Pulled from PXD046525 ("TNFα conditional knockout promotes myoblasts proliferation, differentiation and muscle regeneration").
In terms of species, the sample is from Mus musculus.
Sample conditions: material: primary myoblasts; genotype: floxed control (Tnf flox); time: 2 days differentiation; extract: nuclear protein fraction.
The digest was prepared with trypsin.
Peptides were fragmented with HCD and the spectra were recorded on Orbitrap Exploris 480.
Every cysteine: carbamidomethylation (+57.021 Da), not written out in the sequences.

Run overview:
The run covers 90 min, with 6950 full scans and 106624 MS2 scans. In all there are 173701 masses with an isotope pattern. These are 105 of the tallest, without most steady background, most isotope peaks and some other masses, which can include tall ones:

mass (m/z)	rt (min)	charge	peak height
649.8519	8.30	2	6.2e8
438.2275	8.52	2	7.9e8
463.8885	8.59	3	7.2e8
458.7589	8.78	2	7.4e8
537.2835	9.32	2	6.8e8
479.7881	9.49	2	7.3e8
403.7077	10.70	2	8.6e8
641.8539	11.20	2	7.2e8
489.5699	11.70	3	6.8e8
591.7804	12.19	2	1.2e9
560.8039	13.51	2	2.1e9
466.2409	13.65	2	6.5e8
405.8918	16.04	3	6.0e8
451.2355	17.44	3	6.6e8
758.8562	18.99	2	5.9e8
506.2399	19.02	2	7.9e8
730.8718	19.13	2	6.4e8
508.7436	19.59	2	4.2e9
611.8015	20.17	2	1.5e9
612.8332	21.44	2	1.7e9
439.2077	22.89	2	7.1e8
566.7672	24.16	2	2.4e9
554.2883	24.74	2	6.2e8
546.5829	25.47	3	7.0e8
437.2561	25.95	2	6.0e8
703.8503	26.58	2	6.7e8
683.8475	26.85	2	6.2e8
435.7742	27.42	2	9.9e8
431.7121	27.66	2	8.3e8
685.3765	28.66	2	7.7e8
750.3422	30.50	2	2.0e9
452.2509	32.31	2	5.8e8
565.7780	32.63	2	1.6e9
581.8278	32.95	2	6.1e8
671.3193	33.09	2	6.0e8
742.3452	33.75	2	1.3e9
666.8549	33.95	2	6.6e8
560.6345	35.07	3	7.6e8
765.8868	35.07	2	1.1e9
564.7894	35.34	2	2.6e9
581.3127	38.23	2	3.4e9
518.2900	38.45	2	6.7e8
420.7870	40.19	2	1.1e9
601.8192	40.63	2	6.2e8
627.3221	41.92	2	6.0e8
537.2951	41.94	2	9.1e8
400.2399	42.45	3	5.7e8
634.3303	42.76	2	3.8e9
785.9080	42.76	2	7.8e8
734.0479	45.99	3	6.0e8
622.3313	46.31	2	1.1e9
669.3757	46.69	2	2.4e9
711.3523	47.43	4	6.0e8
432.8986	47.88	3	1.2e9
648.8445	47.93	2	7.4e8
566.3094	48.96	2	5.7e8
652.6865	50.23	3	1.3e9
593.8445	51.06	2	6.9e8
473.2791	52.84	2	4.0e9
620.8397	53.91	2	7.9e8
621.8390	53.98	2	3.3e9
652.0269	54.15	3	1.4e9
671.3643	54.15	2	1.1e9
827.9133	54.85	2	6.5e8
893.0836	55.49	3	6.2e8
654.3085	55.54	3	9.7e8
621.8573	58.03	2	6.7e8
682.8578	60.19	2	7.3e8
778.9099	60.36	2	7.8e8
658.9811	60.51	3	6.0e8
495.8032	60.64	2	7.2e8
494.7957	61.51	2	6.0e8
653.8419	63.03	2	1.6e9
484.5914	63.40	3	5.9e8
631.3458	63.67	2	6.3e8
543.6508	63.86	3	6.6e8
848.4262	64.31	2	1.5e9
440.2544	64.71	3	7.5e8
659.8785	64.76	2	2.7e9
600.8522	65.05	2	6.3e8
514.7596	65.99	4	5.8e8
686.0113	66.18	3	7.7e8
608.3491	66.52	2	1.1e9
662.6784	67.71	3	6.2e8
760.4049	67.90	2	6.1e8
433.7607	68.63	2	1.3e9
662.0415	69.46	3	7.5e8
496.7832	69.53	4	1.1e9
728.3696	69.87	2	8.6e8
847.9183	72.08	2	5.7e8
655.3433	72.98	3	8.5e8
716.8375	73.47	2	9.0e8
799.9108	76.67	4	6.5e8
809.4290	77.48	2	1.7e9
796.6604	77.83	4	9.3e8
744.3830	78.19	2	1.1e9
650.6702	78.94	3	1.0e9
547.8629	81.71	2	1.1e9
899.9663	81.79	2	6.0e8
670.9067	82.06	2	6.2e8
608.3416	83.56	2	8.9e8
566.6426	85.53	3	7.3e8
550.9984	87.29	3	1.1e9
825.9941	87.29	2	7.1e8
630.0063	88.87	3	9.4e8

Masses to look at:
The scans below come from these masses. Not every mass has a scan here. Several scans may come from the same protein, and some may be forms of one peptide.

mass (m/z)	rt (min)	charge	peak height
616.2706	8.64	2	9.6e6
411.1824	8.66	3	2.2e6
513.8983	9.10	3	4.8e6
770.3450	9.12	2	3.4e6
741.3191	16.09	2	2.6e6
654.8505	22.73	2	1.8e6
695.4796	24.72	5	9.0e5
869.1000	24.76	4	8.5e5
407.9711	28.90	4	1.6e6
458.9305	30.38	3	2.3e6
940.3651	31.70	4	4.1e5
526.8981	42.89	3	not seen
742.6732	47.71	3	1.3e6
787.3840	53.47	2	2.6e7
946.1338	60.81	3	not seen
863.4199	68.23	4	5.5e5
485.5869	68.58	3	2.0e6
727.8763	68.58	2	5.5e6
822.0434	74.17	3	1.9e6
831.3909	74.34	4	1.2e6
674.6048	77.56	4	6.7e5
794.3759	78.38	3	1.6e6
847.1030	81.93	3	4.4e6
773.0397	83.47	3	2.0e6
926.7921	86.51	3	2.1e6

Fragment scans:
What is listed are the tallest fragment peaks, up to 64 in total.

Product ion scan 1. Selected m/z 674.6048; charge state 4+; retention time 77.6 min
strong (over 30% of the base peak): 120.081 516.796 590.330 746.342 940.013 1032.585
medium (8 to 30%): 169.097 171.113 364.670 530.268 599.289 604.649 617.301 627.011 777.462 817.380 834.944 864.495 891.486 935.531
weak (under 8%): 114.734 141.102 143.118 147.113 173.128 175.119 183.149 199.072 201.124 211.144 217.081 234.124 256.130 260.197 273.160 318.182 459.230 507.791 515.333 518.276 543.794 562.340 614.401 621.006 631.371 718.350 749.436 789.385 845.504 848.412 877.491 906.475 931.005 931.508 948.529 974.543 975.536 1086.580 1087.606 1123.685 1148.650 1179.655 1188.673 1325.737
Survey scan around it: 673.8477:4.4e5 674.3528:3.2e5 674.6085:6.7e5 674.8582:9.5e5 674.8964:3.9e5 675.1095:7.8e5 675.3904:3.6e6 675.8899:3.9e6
Leading candidate: RSQSASEAPLSQQHTLETLLEEIK
Probability correct: 99%
Lower-ranked matches: n/a
From: Isoform D of Coronin-6 (Coro6, Q920M5-4)
Fragment ions: 147.113 y1, 260.197 y2, 631.371 y5, 845.504 y7, 974.543 y8, 1188.673 y10, 1325.737 y11, 834.944 y14++, 891.486 y15++, 940.013 y16++, 627.011 y16+++, 975.536 y17++, 459.230 b4, 530.268 b5, 617.301 b6, 746.342 b7, 817.380 b8, 931.005 y16-H2O++, 931.508 y16-NH3++, 599.289 b6-H2O, 364.670 b7-H2O++, 718.350 a7, 789.385 a8
Probable second peptide in the scan: GLFPASYVQVIR (2+), giving 171.113 b2, 175.119 y1, 318.182 b3, 515.333 y4, 614.401 y5, 777.462 y6, 864.495 y7, 935.531 y8, 1032.585 y9, 1179.655 y10

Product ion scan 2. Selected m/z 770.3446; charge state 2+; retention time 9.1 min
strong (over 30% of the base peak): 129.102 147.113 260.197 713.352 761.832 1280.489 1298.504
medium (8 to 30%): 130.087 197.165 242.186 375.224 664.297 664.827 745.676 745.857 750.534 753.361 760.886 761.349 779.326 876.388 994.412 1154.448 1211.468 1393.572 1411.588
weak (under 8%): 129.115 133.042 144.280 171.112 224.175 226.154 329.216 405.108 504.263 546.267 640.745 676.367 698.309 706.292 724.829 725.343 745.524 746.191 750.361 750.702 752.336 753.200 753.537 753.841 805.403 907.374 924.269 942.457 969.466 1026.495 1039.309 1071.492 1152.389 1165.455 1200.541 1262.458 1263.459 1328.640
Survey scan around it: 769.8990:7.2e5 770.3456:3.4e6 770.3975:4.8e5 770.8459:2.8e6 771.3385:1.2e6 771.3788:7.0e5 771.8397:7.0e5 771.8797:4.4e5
Leading candidate: KLSGCSQDCEDLK
Probability correct: 99%
Lower-ranked matches: n/a
From: Prolow-density lipoprotein receptor-related protein 1 (Lrp1, Q91ZX7)
Fragment ions: 147.113 y1, 260.197 y2, 375.224 y3, 504.263 y4, 664.297 y5, 779.326 y6, 907.374 y7, 994.412 y8, 1154.448 y9, 1211.468 y10, 1298.504 y11, 1411.588 y12, 706.292 y12++, 242.186 b2, 329.216 b3, 546.267 b5, 761.349 b7, 876.388 b8, 1165.455 b10, 1280.489 b11, 640.745 b11++, 1393.572 b12, 129.102 y1-H2O, 130.087 y1-NH3, 224.175 b2-H2O, 1262.458 b11-H2O, 1263.459 b11-NH3, 761.832 parent-NH3++, 405.108 DCE internal, 133.042 imm(C(cam))

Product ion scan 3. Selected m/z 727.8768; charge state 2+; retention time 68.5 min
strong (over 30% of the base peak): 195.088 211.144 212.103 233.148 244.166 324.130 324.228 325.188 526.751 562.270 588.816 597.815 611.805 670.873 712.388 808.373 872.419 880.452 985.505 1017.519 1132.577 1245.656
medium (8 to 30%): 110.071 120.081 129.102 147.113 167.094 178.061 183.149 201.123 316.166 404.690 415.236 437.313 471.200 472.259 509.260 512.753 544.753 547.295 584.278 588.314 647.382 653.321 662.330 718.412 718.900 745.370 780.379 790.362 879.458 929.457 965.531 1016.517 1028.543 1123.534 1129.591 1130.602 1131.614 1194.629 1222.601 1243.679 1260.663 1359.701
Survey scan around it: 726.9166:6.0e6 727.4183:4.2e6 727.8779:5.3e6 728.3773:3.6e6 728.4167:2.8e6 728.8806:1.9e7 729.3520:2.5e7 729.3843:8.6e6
Leading candidate: GHEFLSHPFAVTL
Probability correct: 99%
Lower-ranked matches: n/a
From: Prolow-density lipoprotein receptor-related protein 1 (Lrp1, Q91ZX7)
Fragment ions: 233.148 y2, 647.382 y6, 1131.614 y10, 1260.663 y11, 195.088 b2, 324.130 b3, 471.200 b4, 584.278 b5, 808.373 b7, 404.690 b7++, 526.751 b9++, 1123.534 b10, 562.270 b10++, 1222.601 b11, 611.805 b11++, 662.330 b12++, 790.362 b7-H2O, 653.321 b12-H2O++, 167.094 a2, 780.379 a7, 316.166 PFA internal, 415.236 PFAV internal, 110.071 imm(H), 120.081 imm(F)

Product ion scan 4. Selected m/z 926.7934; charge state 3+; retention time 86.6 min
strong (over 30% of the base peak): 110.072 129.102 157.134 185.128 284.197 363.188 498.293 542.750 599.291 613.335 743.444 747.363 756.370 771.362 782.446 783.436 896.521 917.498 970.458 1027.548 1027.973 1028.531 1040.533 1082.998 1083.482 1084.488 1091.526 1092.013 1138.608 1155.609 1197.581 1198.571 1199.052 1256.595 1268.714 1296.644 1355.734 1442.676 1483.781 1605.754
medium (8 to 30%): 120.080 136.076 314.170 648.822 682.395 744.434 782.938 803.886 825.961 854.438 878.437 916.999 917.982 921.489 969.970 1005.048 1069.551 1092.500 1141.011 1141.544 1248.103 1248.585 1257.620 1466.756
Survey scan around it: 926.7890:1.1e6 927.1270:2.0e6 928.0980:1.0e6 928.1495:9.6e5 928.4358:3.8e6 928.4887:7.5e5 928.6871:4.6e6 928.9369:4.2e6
Leading candidate: ALVVDVQN(+0.98)GYLYWTDWGDHSLIGR
Probability correct: 90%
Lower-ranked matches: n/a
From: Prolow-density lipoprotein receptor-related protein 1 (Lrp1, Q91ZX7)
Fragment ions: 682.395 y6, 854.438 y8, 1040.533 y9, 1256.595 y11, 1442.676 y12, 1605.754 y13, 969.970 y16++, 1198.571 y20++, 1248.103 y21++, 185.128 b2, 284.197 b3, 498.293 b5, 1082.998 y18-NH3++, 1155.609 b11-H2O, 157.134 a2, 314.170 VVD internal, 110.072 imm(H), 136.076 imm(Y)

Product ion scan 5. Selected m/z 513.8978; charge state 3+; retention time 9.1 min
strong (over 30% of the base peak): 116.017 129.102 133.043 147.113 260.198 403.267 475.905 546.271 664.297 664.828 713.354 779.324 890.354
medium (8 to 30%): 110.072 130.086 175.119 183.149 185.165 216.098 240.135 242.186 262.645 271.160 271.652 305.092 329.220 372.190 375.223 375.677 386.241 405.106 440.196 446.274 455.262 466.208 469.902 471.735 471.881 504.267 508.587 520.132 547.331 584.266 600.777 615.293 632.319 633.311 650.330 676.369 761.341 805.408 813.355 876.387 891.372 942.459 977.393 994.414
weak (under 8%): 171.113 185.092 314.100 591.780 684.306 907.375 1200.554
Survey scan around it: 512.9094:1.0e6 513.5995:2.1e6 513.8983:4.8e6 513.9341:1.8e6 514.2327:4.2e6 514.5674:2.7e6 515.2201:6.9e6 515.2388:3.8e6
The same neutral mass as scan 2, in a different charge state and at about the same time. Shared peaks include scan 2's y1, y2, y3, y4, y5, y6, y7 and y8.
Leading candidate: KLSGCSQDCEDLK
Probability correct: 99%
Lower-ranked matches: n/a
From: Prolow-density lipoprotein receptor-related protein 1 (Lrp1, Q91ZX7)
Fragment ions: 147.113 y1, 260.198 y2, 375.223 y3, 504.267 y4, 664.297 y5, 779.324 y6, 907.375 y7, 994.414 y8, 242.186 b2, 329.220 b3, 386.241 b4, 546.271 b5, 633.311 b6, 876.387 b8, 129.102 y1-H2O, 130.086 y1-NH3, 890.354 y7-NH3, 977.393 y8-NH3, 615.293 b6-H2O, 305.092 SGC internal, 405.106 DCE internal, 520.132 DCED internal, 133.043 imm(C(cam))
Probable second peptide in the scan: LPKEEHEETSAIR (3+), giving 175.119 y1, 446.274 y4, 805.408 y7, 942.459 y8, 1200.554 y10

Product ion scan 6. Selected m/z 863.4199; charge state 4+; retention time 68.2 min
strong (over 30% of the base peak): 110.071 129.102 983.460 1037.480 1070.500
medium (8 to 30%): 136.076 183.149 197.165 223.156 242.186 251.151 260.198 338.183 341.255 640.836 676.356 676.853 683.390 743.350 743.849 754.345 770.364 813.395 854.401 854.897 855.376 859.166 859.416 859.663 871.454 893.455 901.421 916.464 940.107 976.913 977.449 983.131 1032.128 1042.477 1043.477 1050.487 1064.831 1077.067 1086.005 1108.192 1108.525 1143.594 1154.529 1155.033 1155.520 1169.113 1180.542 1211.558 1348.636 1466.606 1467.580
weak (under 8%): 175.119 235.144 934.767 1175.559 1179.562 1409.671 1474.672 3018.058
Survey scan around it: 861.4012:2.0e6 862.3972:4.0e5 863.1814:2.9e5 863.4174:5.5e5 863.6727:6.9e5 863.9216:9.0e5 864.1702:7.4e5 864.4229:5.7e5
Leading candidate: KIVYEGPELNHAFGLCHHGNYLFWTEYR
Probability correct: 99%
Lower-ranked matches: n/a
From: Prolow-density lipoprotein receptor-related protein 1 (Lrp1, Q91ZX7)
Fragment ions: 175.119 y1, 338.183 y2, 754.345 y5, 901.421 y6, 1348.636 y10, 743.350 y11++, 1050.487 y16++, 1086.005 y17++, 1154.529 y18++, 1211.558 y19++, 1409.671 y23++, 940.107 y23+++, 983.131 y24+++, 1037.480 y25+++, 1070.500 y26+++, 1108.192 y27+++, 242.186 b2, 341.255 b3, 916.464 b8, 1143.594 b10, 640.836 b11++, 676.356 b12++, 859.166 parent-NH3++++, 110.071 imm(H), 136.076 imm(Y), 676.853 b12++ 13C, 743.849 y11++ 13C, 859.416 parent-NH3++++ 13C, 859.663 parent-NH3++++ 13C2, 983.460 y24+++ 13C, 1108.525 y27+++ 13C, 1155.033 y18++ 13C

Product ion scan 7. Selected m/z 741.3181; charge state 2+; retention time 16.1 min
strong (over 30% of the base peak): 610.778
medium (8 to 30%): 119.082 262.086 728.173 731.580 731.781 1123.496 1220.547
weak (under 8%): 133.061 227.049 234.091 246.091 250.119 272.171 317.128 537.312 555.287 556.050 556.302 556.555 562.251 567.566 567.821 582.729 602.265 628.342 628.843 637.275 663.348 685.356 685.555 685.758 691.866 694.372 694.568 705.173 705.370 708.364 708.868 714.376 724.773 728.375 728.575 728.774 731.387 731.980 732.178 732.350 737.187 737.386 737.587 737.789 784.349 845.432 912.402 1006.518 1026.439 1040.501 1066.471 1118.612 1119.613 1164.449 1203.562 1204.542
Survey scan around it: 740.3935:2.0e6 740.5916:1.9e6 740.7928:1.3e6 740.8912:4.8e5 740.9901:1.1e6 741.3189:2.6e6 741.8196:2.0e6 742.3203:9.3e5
Leading candidate: TCPPNQFSCASGR
Probability correct: 99%
Lower-ranked matches: n/a
From: Prolow-density lipoprotein receptor-related protein 1 (Lrp1, Q91ZX7)
Fragment ions: 637.275 y6, 912.402 y8, 1026.439 y9, 1123.496 y10, 562.251 y10++, 1220.547 y11, 610.778 y11++, 262.086 b2, 602.265 y11-NH3++, 234.091 a2

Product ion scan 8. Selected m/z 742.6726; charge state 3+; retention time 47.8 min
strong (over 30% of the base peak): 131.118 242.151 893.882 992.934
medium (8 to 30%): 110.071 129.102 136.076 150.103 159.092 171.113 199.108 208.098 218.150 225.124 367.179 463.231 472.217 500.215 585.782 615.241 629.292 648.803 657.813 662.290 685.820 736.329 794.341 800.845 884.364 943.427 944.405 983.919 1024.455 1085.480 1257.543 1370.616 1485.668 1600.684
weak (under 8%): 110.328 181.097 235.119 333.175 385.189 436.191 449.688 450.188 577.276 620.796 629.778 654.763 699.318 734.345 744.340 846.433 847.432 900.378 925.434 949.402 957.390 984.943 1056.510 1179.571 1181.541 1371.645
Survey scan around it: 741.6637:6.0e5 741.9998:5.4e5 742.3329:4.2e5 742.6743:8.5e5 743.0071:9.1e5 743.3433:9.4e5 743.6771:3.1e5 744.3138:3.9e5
Leading candidate: no peptide assigned

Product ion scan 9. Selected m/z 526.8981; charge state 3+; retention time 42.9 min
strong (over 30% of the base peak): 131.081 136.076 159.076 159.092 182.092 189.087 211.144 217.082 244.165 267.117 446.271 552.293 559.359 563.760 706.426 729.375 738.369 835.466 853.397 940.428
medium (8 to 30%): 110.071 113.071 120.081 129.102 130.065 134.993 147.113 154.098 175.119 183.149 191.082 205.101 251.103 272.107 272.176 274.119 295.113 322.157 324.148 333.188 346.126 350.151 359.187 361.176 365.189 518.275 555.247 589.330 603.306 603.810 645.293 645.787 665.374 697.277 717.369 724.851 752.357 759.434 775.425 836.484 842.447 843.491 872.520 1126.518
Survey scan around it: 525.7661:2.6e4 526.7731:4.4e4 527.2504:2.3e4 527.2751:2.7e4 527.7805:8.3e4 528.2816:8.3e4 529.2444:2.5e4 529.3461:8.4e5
Leading candidate: GTMYWSDWGNHPK
Probability correct: 99%
Lower-ranked matches: n/a
From: Prolow-density lipoprotein receptor-related protein 1 (Lrp1, Q91ZX7)
Fragment ions: 147.113 y1, 244.165 y2, 552.293 y5, 738.369 y6, 853.397 y7, 940.428 y8, 1126.518 y9, 563.760 y9++, 645.293 y10++, 159.076 b2, 129.102 y1-H2O, 361.176 y6-NH3++, 555.247 y9-NH3++, 272.107 b3-H2O, 131.081 a2, 110.071 imm(H), 136.076 imm(Y), 159.092 imm(W)
Probable second peptide in the scan: SEEFLITGR (2+), giving 175.119 y1, 217.082 b2, 333.188 y3, 346.126 b3, 446.271 y4, 559.359 y5, 706.426 y6, 835.466 y7

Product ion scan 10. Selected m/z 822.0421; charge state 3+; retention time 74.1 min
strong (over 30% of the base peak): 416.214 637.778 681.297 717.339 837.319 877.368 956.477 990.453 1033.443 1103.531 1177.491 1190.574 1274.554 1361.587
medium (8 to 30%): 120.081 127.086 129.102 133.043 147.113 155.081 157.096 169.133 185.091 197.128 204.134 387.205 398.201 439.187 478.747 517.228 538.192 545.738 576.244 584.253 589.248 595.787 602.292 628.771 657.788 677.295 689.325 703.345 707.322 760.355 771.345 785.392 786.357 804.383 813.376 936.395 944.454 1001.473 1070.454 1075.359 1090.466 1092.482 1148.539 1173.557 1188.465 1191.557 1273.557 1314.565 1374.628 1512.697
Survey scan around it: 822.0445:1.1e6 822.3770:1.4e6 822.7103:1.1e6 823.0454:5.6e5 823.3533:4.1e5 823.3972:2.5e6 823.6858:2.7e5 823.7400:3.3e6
Leading candidate: KCEWLCLLSPSGPVCTCPN(+0.98)GK
Probability correct: 98%
Lower-ranked matches: n/a
From: Prolow-density lipoprotein receptor-related protein 1 (Lrp1, Q91ZX7)
Fragment ions: 147.113 y1, 204.134 y2, 416.214 y4, 576.244 y5, 677.295 y6, 837.319 y7, 936.395 y8, 1033.443 y9, 517.228 y9++, 1090.466 y10, 545.738 y10++, 1177.491 y11, 589.248 y11++, 1274.554 y12, 637.778 y12++, 1361.587 y13, 681.297 y13++, 717.339 b5, 877.368 b6, 439.187 b6++, 990.453 b7, 1103.531 b8, 1190.574 b9, 595.787 b9++, 1374.628 b11, 129.102 y1-H2O, 398.201 y4-H2O, 628.771 y12-H2O++, 1173.557 b9-NH3, 127.086 GP-CO internal, 155.081 GP internal, 157.096 SP-CO internal, 169.133 PV-CO internal, 185.091 SP internal, 197.128 PV internal, 387.205 LCL internal, 133.043 imm(C(cam))

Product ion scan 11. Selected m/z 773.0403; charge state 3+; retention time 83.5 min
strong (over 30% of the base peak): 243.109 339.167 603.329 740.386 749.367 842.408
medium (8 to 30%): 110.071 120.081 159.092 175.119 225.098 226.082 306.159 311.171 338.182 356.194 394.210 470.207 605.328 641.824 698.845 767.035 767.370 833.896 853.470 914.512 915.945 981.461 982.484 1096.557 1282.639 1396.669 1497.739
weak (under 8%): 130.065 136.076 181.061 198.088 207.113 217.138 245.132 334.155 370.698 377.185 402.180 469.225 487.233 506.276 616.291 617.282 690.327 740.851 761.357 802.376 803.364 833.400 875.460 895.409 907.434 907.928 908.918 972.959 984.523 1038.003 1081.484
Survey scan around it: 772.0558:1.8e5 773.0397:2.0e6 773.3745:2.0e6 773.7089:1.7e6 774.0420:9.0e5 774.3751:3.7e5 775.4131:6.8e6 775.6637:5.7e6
Leading candidate: QNLMFWTNWNELHPSIMR
Probability correct: 99%
Lower-ranked matches: n/a
From: Prolow-density lipoprotein receptor-related protein 1 (Lrp1, Q91ZX7)
Fragment ions: 175.119 y1, 306.159 y2, 506.276 y4, 603.329 y5, 740.386 y6, 370.698 y6++, 853.470 y7, 1096.557 y9, 1282.639 y10, 641.824 y10++, 1396.669 y11, 698.845 y11++, 1497.739 y12, 749.367 y12++, 842.408 y13++, 915.945 y14++, 981.461 y15++, 1038.003 y16++, 243.109 b2, 356.194 b3, 487.233 b4, 690.327 y11-NH3++, 740.851 y12-NH3++, 833.400 y13-H2O++, 833.896 y13-NH3++, 907.434 y14-NH3++, 225.098 b2-H2O, 226.082 b2-NH3, 338.182 b3-H2O, 339.167 b3-NH3, 469.225 b4-H2O, 470.207 b4-NH3, 616.291 b5-H2O, 617.282 b5-NH3, 802.376 b6-H2O, 767.035 parent-H2O+++, 767.370 parent-NH3+++, 217.138 LM-CO internal, 245.132 LM internal, 334.155 FW internal, 402.180 WTN internal, 110.071 imm(H), 120.081 imm(F), 159.092 imm(W), 907.928 y14-NH3++ 13C

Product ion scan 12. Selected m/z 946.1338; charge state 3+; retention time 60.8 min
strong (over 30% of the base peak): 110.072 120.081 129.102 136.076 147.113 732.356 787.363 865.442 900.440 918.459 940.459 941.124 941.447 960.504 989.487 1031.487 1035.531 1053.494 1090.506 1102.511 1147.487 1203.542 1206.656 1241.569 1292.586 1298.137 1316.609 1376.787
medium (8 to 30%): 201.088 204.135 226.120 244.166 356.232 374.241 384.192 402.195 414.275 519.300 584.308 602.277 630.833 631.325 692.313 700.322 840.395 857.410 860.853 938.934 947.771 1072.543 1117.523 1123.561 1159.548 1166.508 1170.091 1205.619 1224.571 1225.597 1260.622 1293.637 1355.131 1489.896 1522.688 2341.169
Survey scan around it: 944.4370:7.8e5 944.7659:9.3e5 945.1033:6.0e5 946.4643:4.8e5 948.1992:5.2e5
Leading candidate: KNIYNLNEDEELTHYGQSLADIEK
Probability correct: 90%
Lower-ranked matches: n/a
From: Nucleolar protein 14 (Nop14, Q8R3N1)
Fragment ions: 147.113 y1, 960.504 y9, 1123.561 y10, 1260.622 y11, 1102.511 y19++, 1159.548 y20++, 356.232 b3, 519.300 b4, 989.487 b8, 857.410 b14++, 938.934 b15++, 1031.487 b17++, 1224.571 b21++, 129.102 y1-H2O, 226.120 b2-NH3, 940.459 parent-NH3+++, 110.072 imm(H), 136.076 imm(Y)

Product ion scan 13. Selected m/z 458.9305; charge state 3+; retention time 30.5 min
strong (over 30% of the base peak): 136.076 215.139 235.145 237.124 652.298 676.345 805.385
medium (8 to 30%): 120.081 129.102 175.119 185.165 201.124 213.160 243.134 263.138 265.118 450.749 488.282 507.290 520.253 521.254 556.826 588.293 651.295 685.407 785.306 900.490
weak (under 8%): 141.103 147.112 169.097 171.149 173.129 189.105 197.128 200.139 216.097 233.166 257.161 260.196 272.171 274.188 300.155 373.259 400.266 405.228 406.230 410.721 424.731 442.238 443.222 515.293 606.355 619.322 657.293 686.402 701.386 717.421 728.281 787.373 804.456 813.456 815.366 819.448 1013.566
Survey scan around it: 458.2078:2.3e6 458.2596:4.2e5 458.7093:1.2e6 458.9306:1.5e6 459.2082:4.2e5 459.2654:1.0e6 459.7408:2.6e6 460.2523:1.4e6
Leading candidate: YVVISQGLDKPR
Probability correct: 99%
Lower-ranked matches: n/a
From: Prolow-density lipoprotein receptor-related protein 1 (Lrp1, Q91ZX7)
Fragment ions: 175.119 y1, 272.171 y2, 400.266 y3, 515.293 y4, 685.407 y6, 813.456 y7, 900.490 y8, 450.749 y8++, 1013.566 y9, 507.290 y9++, 556.826 y10++, 606.355 y11++, 263.138 b2, 442.238 y8-NH3++, 235.145 a2, 136.076 imm(Y)

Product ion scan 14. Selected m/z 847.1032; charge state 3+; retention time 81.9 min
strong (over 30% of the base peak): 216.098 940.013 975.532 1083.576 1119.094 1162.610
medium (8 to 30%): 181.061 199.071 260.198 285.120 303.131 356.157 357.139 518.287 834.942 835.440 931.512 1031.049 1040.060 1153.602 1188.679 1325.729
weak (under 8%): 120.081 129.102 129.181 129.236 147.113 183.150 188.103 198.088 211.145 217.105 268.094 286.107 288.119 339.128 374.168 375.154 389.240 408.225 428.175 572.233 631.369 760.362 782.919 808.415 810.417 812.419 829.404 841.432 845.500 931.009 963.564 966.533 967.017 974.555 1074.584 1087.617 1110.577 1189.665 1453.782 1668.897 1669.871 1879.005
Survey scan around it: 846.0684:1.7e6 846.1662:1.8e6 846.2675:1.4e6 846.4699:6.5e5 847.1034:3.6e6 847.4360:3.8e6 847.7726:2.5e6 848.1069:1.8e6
Relative to scan 1, the neutral mass is about 156.10 Da lighter. Shared peaks include that scan's y5, y7, y8, y10, y11, y14++, y16++ and y17++. Shifted by that mass: scan 1's b4 to 303.131 (b3 here), b5 to 374.168 (b4 here).
Leading candidate: SQSASEAPLSQQHTLETLLEEIK
Probability correct: 99%
Lower-ranked matches: n/a
From: Isoform D of Coronin-6 (Coro6, Q920M5-4)
Fragment ions: 147.113 y1, 260.198 y2, 389.240 y3, 518.287 y4, 631.369 y5, 845.500 y7, 974.555 y8, 1087.617 y9, 1188.679 y10, 1325.729 y11, 1453.782 y12, 1668.897 y14, 834.942 y14++, 1879.005 y16, 940.013 y16++, 975.532 y17++, 1040.060 y18++, 1083.576 y19++, 1119.094 y20++, 1162.610 y21++, 216.098 b2, 303.131 b3, 374.168 b4, 129.102 y1-H2O, 782.919 y13-NH3++, 931.009 y16-H2O++, 931.512 y16-NH3++, 966.533 y17-H2O++, 967.017 y17-NH3++, 1031.049 y18-H2O++, 1074.584 y19-H2O++, 1110.577 y20-NH3++, 1153.602 y21-H2O++, 198.088 b2-H2O, 199.071 b2-NH3, 285.120 b3-H2O, 286.107 b3-NH3, 356.157 b4-H2O, 357.139 b4-NH3, 572.233 b6-H2O, 188.103 a2, 841.432 parent-NH3+++, 183.150 PL-CO internal, 211.145 PL internal, 288.119 ASE internal, 375.154 SASE internal, 835.440 y14++ 13C

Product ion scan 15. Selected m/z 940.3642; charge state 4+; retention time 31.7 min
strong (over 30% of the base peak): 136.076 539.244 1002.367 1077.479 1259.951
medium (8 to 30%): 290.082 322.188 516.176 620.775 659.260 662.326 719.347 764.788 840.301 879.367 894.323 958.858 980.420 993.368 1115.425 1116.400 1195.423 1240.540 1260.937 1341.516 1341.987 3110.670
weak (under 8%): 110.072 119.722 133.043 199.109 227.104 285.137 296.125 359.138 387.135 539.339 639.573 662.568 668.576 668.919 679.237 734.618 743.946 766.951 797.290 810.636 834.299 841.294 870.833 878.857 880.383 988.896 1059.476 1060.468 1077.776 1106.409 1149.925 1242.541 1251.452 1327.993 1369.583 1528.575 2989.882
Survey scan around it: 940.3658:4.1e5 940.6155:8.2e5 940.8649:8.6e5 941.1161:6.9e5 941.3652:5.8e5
Leading candidate: HFVCDHDRDCADGSDESPECEYPTCGPNEFR
Probability correct: 99%
Lower-ranked matches: n/a
From: Prolow-density lipoprotein receptor-related protein 1 (Lrp1, Q91ZX7)
Fragment ions: 322.188 y2, 662.326 y5, 719.347 y6, 879.367 y7, 980.420 y8, 1077.479 y9, 539.244 y9++, 1240.540 y10, 620.775 y10++, 1369.583 y11, 285.137 b2, 659.260 b5, 1528.575 b12, 764.788 b12++, 894.323 b15++, 958.858 b16++, 639.573 b16+++, 1002.367 b17++, 668.576 b17+++, 1115.425 b19++, 743.946 b19+++, 1195.423 b20++, 797.290 b20+++, 1259.951 b21++, 840.301 b21+++, 1059.476 y9-H2O, 993.368 b17-H2O++, 1106.409 b19-H2O++, 1251.452 b21-NH3++, 199.109 PT internal, 227.104 PE internal, 290.082 EC internal, 359.138 PTC internal, 387.135 PEC internal, 516.176 PECE internal, 679.237 PECEY internal, 110.072 imm(H), 133.043 imm(C(cam)), 136.076 imm(Y)

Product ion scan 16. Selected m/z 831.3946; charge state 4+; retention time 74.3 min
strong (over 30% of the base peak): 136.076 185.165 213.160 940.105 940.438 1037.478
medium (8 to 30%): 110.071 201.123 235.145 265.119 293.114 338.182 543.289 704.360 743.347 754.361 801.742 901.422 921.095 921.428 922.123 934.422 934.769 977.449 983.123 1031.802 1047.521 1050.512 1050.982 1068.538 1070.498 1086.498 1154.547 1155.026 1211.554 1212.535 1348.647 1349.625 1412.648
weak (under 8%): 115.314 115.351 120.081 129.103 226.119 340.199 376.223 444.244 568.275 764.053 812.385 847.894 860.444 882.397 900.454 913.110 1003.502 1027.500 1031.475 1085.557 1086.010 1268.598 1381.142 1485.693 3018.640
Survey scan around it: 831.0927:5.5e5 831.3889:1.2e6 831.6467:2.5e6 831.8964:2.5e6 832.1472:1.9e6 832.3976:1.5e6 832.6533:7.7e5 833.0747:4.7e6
Against scan 6, the neutral mass is about 128.10 Da lighter. Recurring here: scan 6's y10, y11++, y17++, y18++, y23+++, y24+++, y25+++ and y26+++. Moved by the same mass: that scan's b3 to 213.160 (b2 here).
Leading candidate: IVYEGPELNHAFGLCHHGNYLFWTEYR
Probability correct: 99%
Lower-ranked matches: n/a
From: Prolow-density lipoprotein receptor-related protein 1 (Lrp1, Q91ZX7)
Fragment ions: 338.182 y2, 568.275 y4, 754.361 y5, 901.422 y6, 1348.647 y10, 1485.693 y11, 743.347 y11++, 1086.010 y17++, 1154.547 y18++, 1381.142 y22++, 921.095 y22+++, 940.105 y23+++, 983.123 y24+++, 1037.478 y25+++, 1070.498 y26+++, 213.160 b2, 376.223 b3, 1155.026 b20++, 1211.554 b21++, 185.165 a2, 265.119 YE-CO internal, 293.114 YE internal, 110.071 imm(H), 120.081 imm(F), 136.076 imm(Y), 921.428 y22+++ 13C, 940.438 y23+++ 13C

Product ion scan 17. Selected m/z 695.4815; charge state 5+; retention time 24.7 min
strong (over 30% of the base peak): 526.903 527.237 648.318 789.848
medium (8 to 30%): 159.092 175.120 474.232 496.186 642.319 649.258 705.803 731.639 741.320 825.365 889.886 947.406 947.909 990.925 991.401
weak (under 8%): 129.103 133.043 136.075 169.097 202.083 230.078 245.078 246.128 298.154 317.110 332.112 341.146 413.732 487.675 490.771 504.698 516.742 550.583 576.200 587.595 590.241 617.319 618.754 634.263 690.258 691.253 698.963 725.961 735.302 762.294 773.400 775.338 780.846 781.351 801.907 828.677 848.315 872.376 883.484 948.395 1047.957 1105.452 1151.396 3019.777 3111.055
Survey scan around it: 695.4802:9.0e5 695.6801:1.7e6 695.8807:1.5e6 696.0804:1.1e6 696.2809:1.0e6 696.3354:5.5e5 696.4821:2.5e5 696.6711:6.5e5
Leading candidate: WKCDGDNDCLDNSDEAPALCHQHTCPSDR
Probability correct: 99%
Lower-ranked matches: n/a
From: Prolow-density lipoprotein receptor-related protein 1 (Lrp1, Q91ZX7)
Fragment ions: 175.120 y1, 474.232 y4, 634.263 y5, 735.302 y6, 872.376 y7, 649.258 y10++, 705.803 y11++, 741.320 y12++, 789.848 y13++, 526.903 y13+++, 825.365 y14++, 550.583 y14+++, 889.886 y15++, 947.406 y16++, 990.925 y17++, 1047.957 y18++, 698.963 y18+++, 1105.452 y19++, 590.241 b4, 762.294 b6, 496.186 b8++, 1151.396 b9, 576.200 b9++, 690.258 b11++, 848.315 b14++, 780.846 y13-H2O++, 781.351 y13-NH3++, 298.154 b2-NH3, 487.675 b8-NH3++, 169.097 AP internal, 202.083 NS internal, 230.078 DN internal, 245.078 DE internal, 317.110 DNS internal, 332.112 SDE internal, 133.043 imm(C(cam)), 159.092 imm(W), 527.237 y13+++ 13C, 947.909 y16++ 13C

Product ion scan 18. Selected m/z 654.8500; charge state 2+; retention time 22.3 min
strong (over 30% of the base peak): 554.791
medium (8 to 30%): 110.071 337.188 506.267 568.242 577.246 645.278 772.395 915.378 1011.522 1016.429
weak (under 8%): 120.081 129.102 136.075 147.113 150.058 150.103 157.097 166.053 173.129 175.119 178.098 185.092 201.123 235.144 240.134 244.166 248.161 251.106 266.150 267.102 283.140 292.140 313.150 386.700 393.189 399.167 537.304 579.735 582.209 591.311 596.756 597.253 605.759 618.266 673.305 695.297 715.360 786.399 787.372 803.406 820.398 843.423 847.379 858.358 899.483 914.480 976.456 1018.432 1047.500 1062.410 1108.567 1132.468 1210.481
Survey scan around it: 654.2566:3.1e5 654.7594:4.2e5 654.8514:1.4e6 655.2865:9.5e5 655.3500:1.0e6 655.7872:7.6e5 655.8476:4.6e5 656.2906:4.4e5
Leading candidate: SLPPAAPPTTSNR
Probability correct: 99%
Lower-ranked matches: n/a
From: Prolow-density lipoprotein receptor-related protein 1 (Lrp1, Q91ZX7)
Fragment ions: 175.119 y1, 772.395 y7, 386.700 y7++, 843.423 y8, 1011.522 y10, 506.267 y10++, 1108.567 y11, 554.791 y11++, 201.123 b2, 537.304 b6, 173.129 a2, 240.134 PAA internal, 266.150 PPA internal, 337.188 PPAA internal

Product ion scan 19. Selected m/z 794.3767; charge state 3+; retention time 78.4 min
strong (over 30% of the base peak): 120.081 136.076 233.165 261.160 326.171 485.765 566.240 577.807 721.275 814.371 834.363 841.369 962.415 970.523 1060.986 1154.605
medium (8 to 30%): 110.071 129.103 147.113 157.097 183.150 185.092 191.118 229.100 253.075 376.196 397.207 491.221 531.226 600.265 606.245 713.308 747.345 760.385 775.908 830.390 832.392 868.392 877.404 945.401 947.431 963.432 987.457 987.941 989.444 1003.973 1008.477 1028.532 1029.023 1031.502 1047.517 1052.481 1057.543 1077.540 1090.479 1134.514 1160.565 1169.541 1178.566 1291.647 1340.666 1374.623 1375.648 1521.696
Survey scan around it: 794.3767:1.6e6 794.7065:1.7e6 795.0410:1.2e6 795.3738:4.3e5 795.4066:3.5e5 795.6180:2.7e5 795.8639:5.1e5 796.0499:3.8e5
Leading candidate: IFFSDIHFGNIQQIN(+0.98)DDGSGR
Probability correct: 99%
Lower-ranked matches: n/a
From: Prolow-density lipoprotein receptor-related protein 1 (Lrp1, Q91ZX7)
Fragment ions: 376.196 y4, 491.221 y5, 606.245 y6, 721.275 y7, 834.363 y8, 962.415 y9, 1090.479 y10, 1374.623 y13, 1521.696 y14, 987.457 y18++, 1060.986 y19++, 1134.514 y20++, 261.160 b2, 1178.566 b10, 1291.647 b11, 945.401 y9-NH3, 1052.481 y19-NH3++, 1160.565 b10-H2O, 233.165 a2, 110.071 imm(H), 120.081 imm(F)

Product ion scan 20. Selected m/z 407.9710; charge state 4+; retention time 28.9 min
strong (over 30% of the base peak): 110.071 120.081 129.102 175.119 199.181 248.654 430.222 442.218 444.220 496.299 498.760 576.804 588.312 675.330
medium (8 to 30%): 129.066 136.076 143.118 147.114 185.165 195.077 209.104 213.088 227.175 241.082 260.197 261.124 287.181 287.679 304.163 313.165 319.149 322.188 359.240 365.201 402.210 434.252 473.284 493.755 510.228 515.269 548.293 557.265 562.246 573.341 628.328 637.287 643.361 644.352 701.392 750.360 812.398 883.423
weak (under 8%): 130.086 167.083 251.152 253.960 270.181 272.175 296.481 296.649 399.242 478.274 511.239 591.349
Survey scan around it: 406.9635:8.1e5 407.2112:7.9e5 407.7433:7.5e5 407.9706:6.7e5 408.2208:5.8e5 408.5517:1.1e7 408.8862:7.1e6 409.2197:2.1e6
Leading candidate: HRPMDLHVFHALR
Probability correct: 99%
Lower-ranked matches: n/a
From: Prolow-density lipoprotein receptor-related protein 1 (Lrp1, Q91ZX7)
Fragment ions: 175.119 y1, 359.240 y3, 496.299 y4, 248.654 y4++, 643.361 y5, 322.188 y5++, 637.287 b5, 319.149 b5++, 444.220 b7++, 296.481 b7+++, 493.755 b8++, 110.071 imm(H), 120.081 imm(F)

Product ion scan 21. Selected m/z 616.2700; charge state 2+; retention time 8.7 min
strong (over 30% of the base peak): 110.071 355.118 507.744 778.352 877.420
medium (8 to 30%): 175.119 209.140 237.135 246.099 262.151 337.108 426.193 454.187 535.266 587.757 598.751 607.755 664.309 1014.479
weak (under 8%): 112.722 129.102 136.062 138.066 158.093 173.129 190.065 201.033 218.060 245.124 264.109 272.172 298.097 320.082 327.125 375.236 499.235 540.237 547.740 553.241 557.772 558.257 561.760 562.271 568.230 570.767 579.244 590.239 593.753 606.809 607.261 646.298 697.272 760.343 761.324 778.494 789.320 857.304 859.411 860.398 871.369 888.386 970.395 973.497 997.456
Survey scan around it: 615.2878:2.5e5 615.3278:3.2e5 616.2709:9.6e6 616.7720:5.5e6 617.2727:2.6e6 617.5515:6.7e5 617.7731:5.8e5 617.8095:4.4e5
Leading candidate: GCHVNECLSR
Probability correct: 99%
Lower-ranked matches: n/a
From: Prolow-density lipoprotein receptor-related protein 1 (Lrp1, Q91ZX7)
Fragment ions: 175.119 y1, 262.151 y2, 375.236 y3, 535.266 y4, 664.309 y5, 778.352 y6, 877.420 y7, 1014.479 y8, 507.744 y8++, 587.757 y9++, 218.060 b2, 355.118 b3, 454.187 b4, 568.230 b5, 697.272 b6, 857.304 b7, 970.395 b8, 158.093 y1-NH3, 245.124 y2-NH3, 646.298 y5-H2O, 760.343 y6-H2O, 761.324 y6-NH3, 859.411 y7-H2O, 860.398 y7-NH3, 997.456 y8-NH3, 499.235 y8-NH3++, 579.244 y9-NH3++, 337.108 b3-H2O, 190.065 a2, 327.125 a3, 426.193 a4, 540.237 a5, 607.261 parent-H2O++, 607.755 parent-NH3++, 209.140 HV-CO internal, 237.135 HV internal, 298.097 CH internal, 110.071 imm(H)

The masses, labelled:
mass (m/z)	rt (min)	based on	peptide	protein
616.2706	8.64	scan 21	GCHVNECLSR	Lrp1
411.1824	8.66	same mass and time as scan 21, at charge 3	GCHVNECLSR	Lrp1
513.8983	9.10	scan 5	KLSGCSQDCEDLK	Lrp1
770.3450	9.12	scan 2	KLSGCSQDCEDLK	Lrp1
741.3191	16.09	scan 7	TCPPNQFSCASGR	Lrp1
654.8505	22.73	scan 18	SLPPAAPPTTSNR	Lrp1
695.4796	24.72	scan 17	WKCDGDNDCLDNSDEAPALCHQHTCPSDR	Lrp1
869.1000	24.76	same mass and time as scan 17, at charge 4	WKCDGDNDCLDNSDEAPALCHQHTCPSDR	Lrp1
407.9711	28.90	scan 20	HRPMDLHVFHALR	Lrp1
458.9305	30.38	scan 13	YVVISQGLDKPR	Lrp1
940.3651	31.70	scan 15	HFVCDHDRDCADGSDESPECEYPTCGPNEFR	Lrp1
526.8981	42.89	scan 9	GTMYWSDWGNHPK	Lrp1
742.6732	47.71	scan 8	no label	-
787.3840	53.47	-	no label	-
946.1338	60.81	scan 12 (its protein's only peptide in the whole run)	KNIYNLNEDEELTHYGQSLADIEK	Nop14 (rests on one peptide)
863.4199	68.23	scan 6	KIVYEGPELNHAFGLCHHGNYLFWTEYR	Lrp1
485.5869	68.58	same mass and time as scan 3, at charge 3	GHEFLSHPFAVTL	Lrp1
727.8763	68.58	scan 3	GHEFLSHPFAVTL	Lrp1
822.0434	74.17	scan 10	KCEWLCLLSPSGPVCTCPN(+0.98)GK	Lrp1
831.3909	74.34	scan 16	IVYEGPELNHAFGLCHHGNYLFWTEYR	Lrp1
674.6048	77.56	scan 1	RSQSASEAPLSQQHTLETLLEEIK	Coro6
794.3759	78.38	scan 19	IFFSDIHFGNIQQIN(+0.98)DDGSGR	Lrp1
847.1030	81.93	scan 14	SQSASEAPLSQQHTLETLLEEIK	Coro6
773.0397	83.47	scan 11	QNLMFWTNWNELHPSIMR	Lrp1
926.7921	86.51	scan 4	ALVVDVQN(+0.98)GYLYWTDWGDHSLIGR	Lrp1

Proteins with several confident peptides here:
- Scans 1 and 14: 2 peptides of Isoform D of Coronin-6 (Coro6, Q920M5-4). These scans cover residues 421-444 of its 472 residues.
- Scans 2, 3, 4, 5, 6, 7, 9, 10, 11, 13, 15, 16, 17, 18, 19, 20 and 21: 16 peptides of Prolow-density lipoprotein receptor-related protein 1 (Lrp1, Q91ZX7). These scans cover residues 735-762, 872-900, 936-948, 1475-1487, 2001-2012, 2256-2276, 2344-2361, 2835-2865, 2939-2961, 3150-3173, 3274-3286, 3929-3941, 4014-4026 and 4156-4176 of its 4545 residues.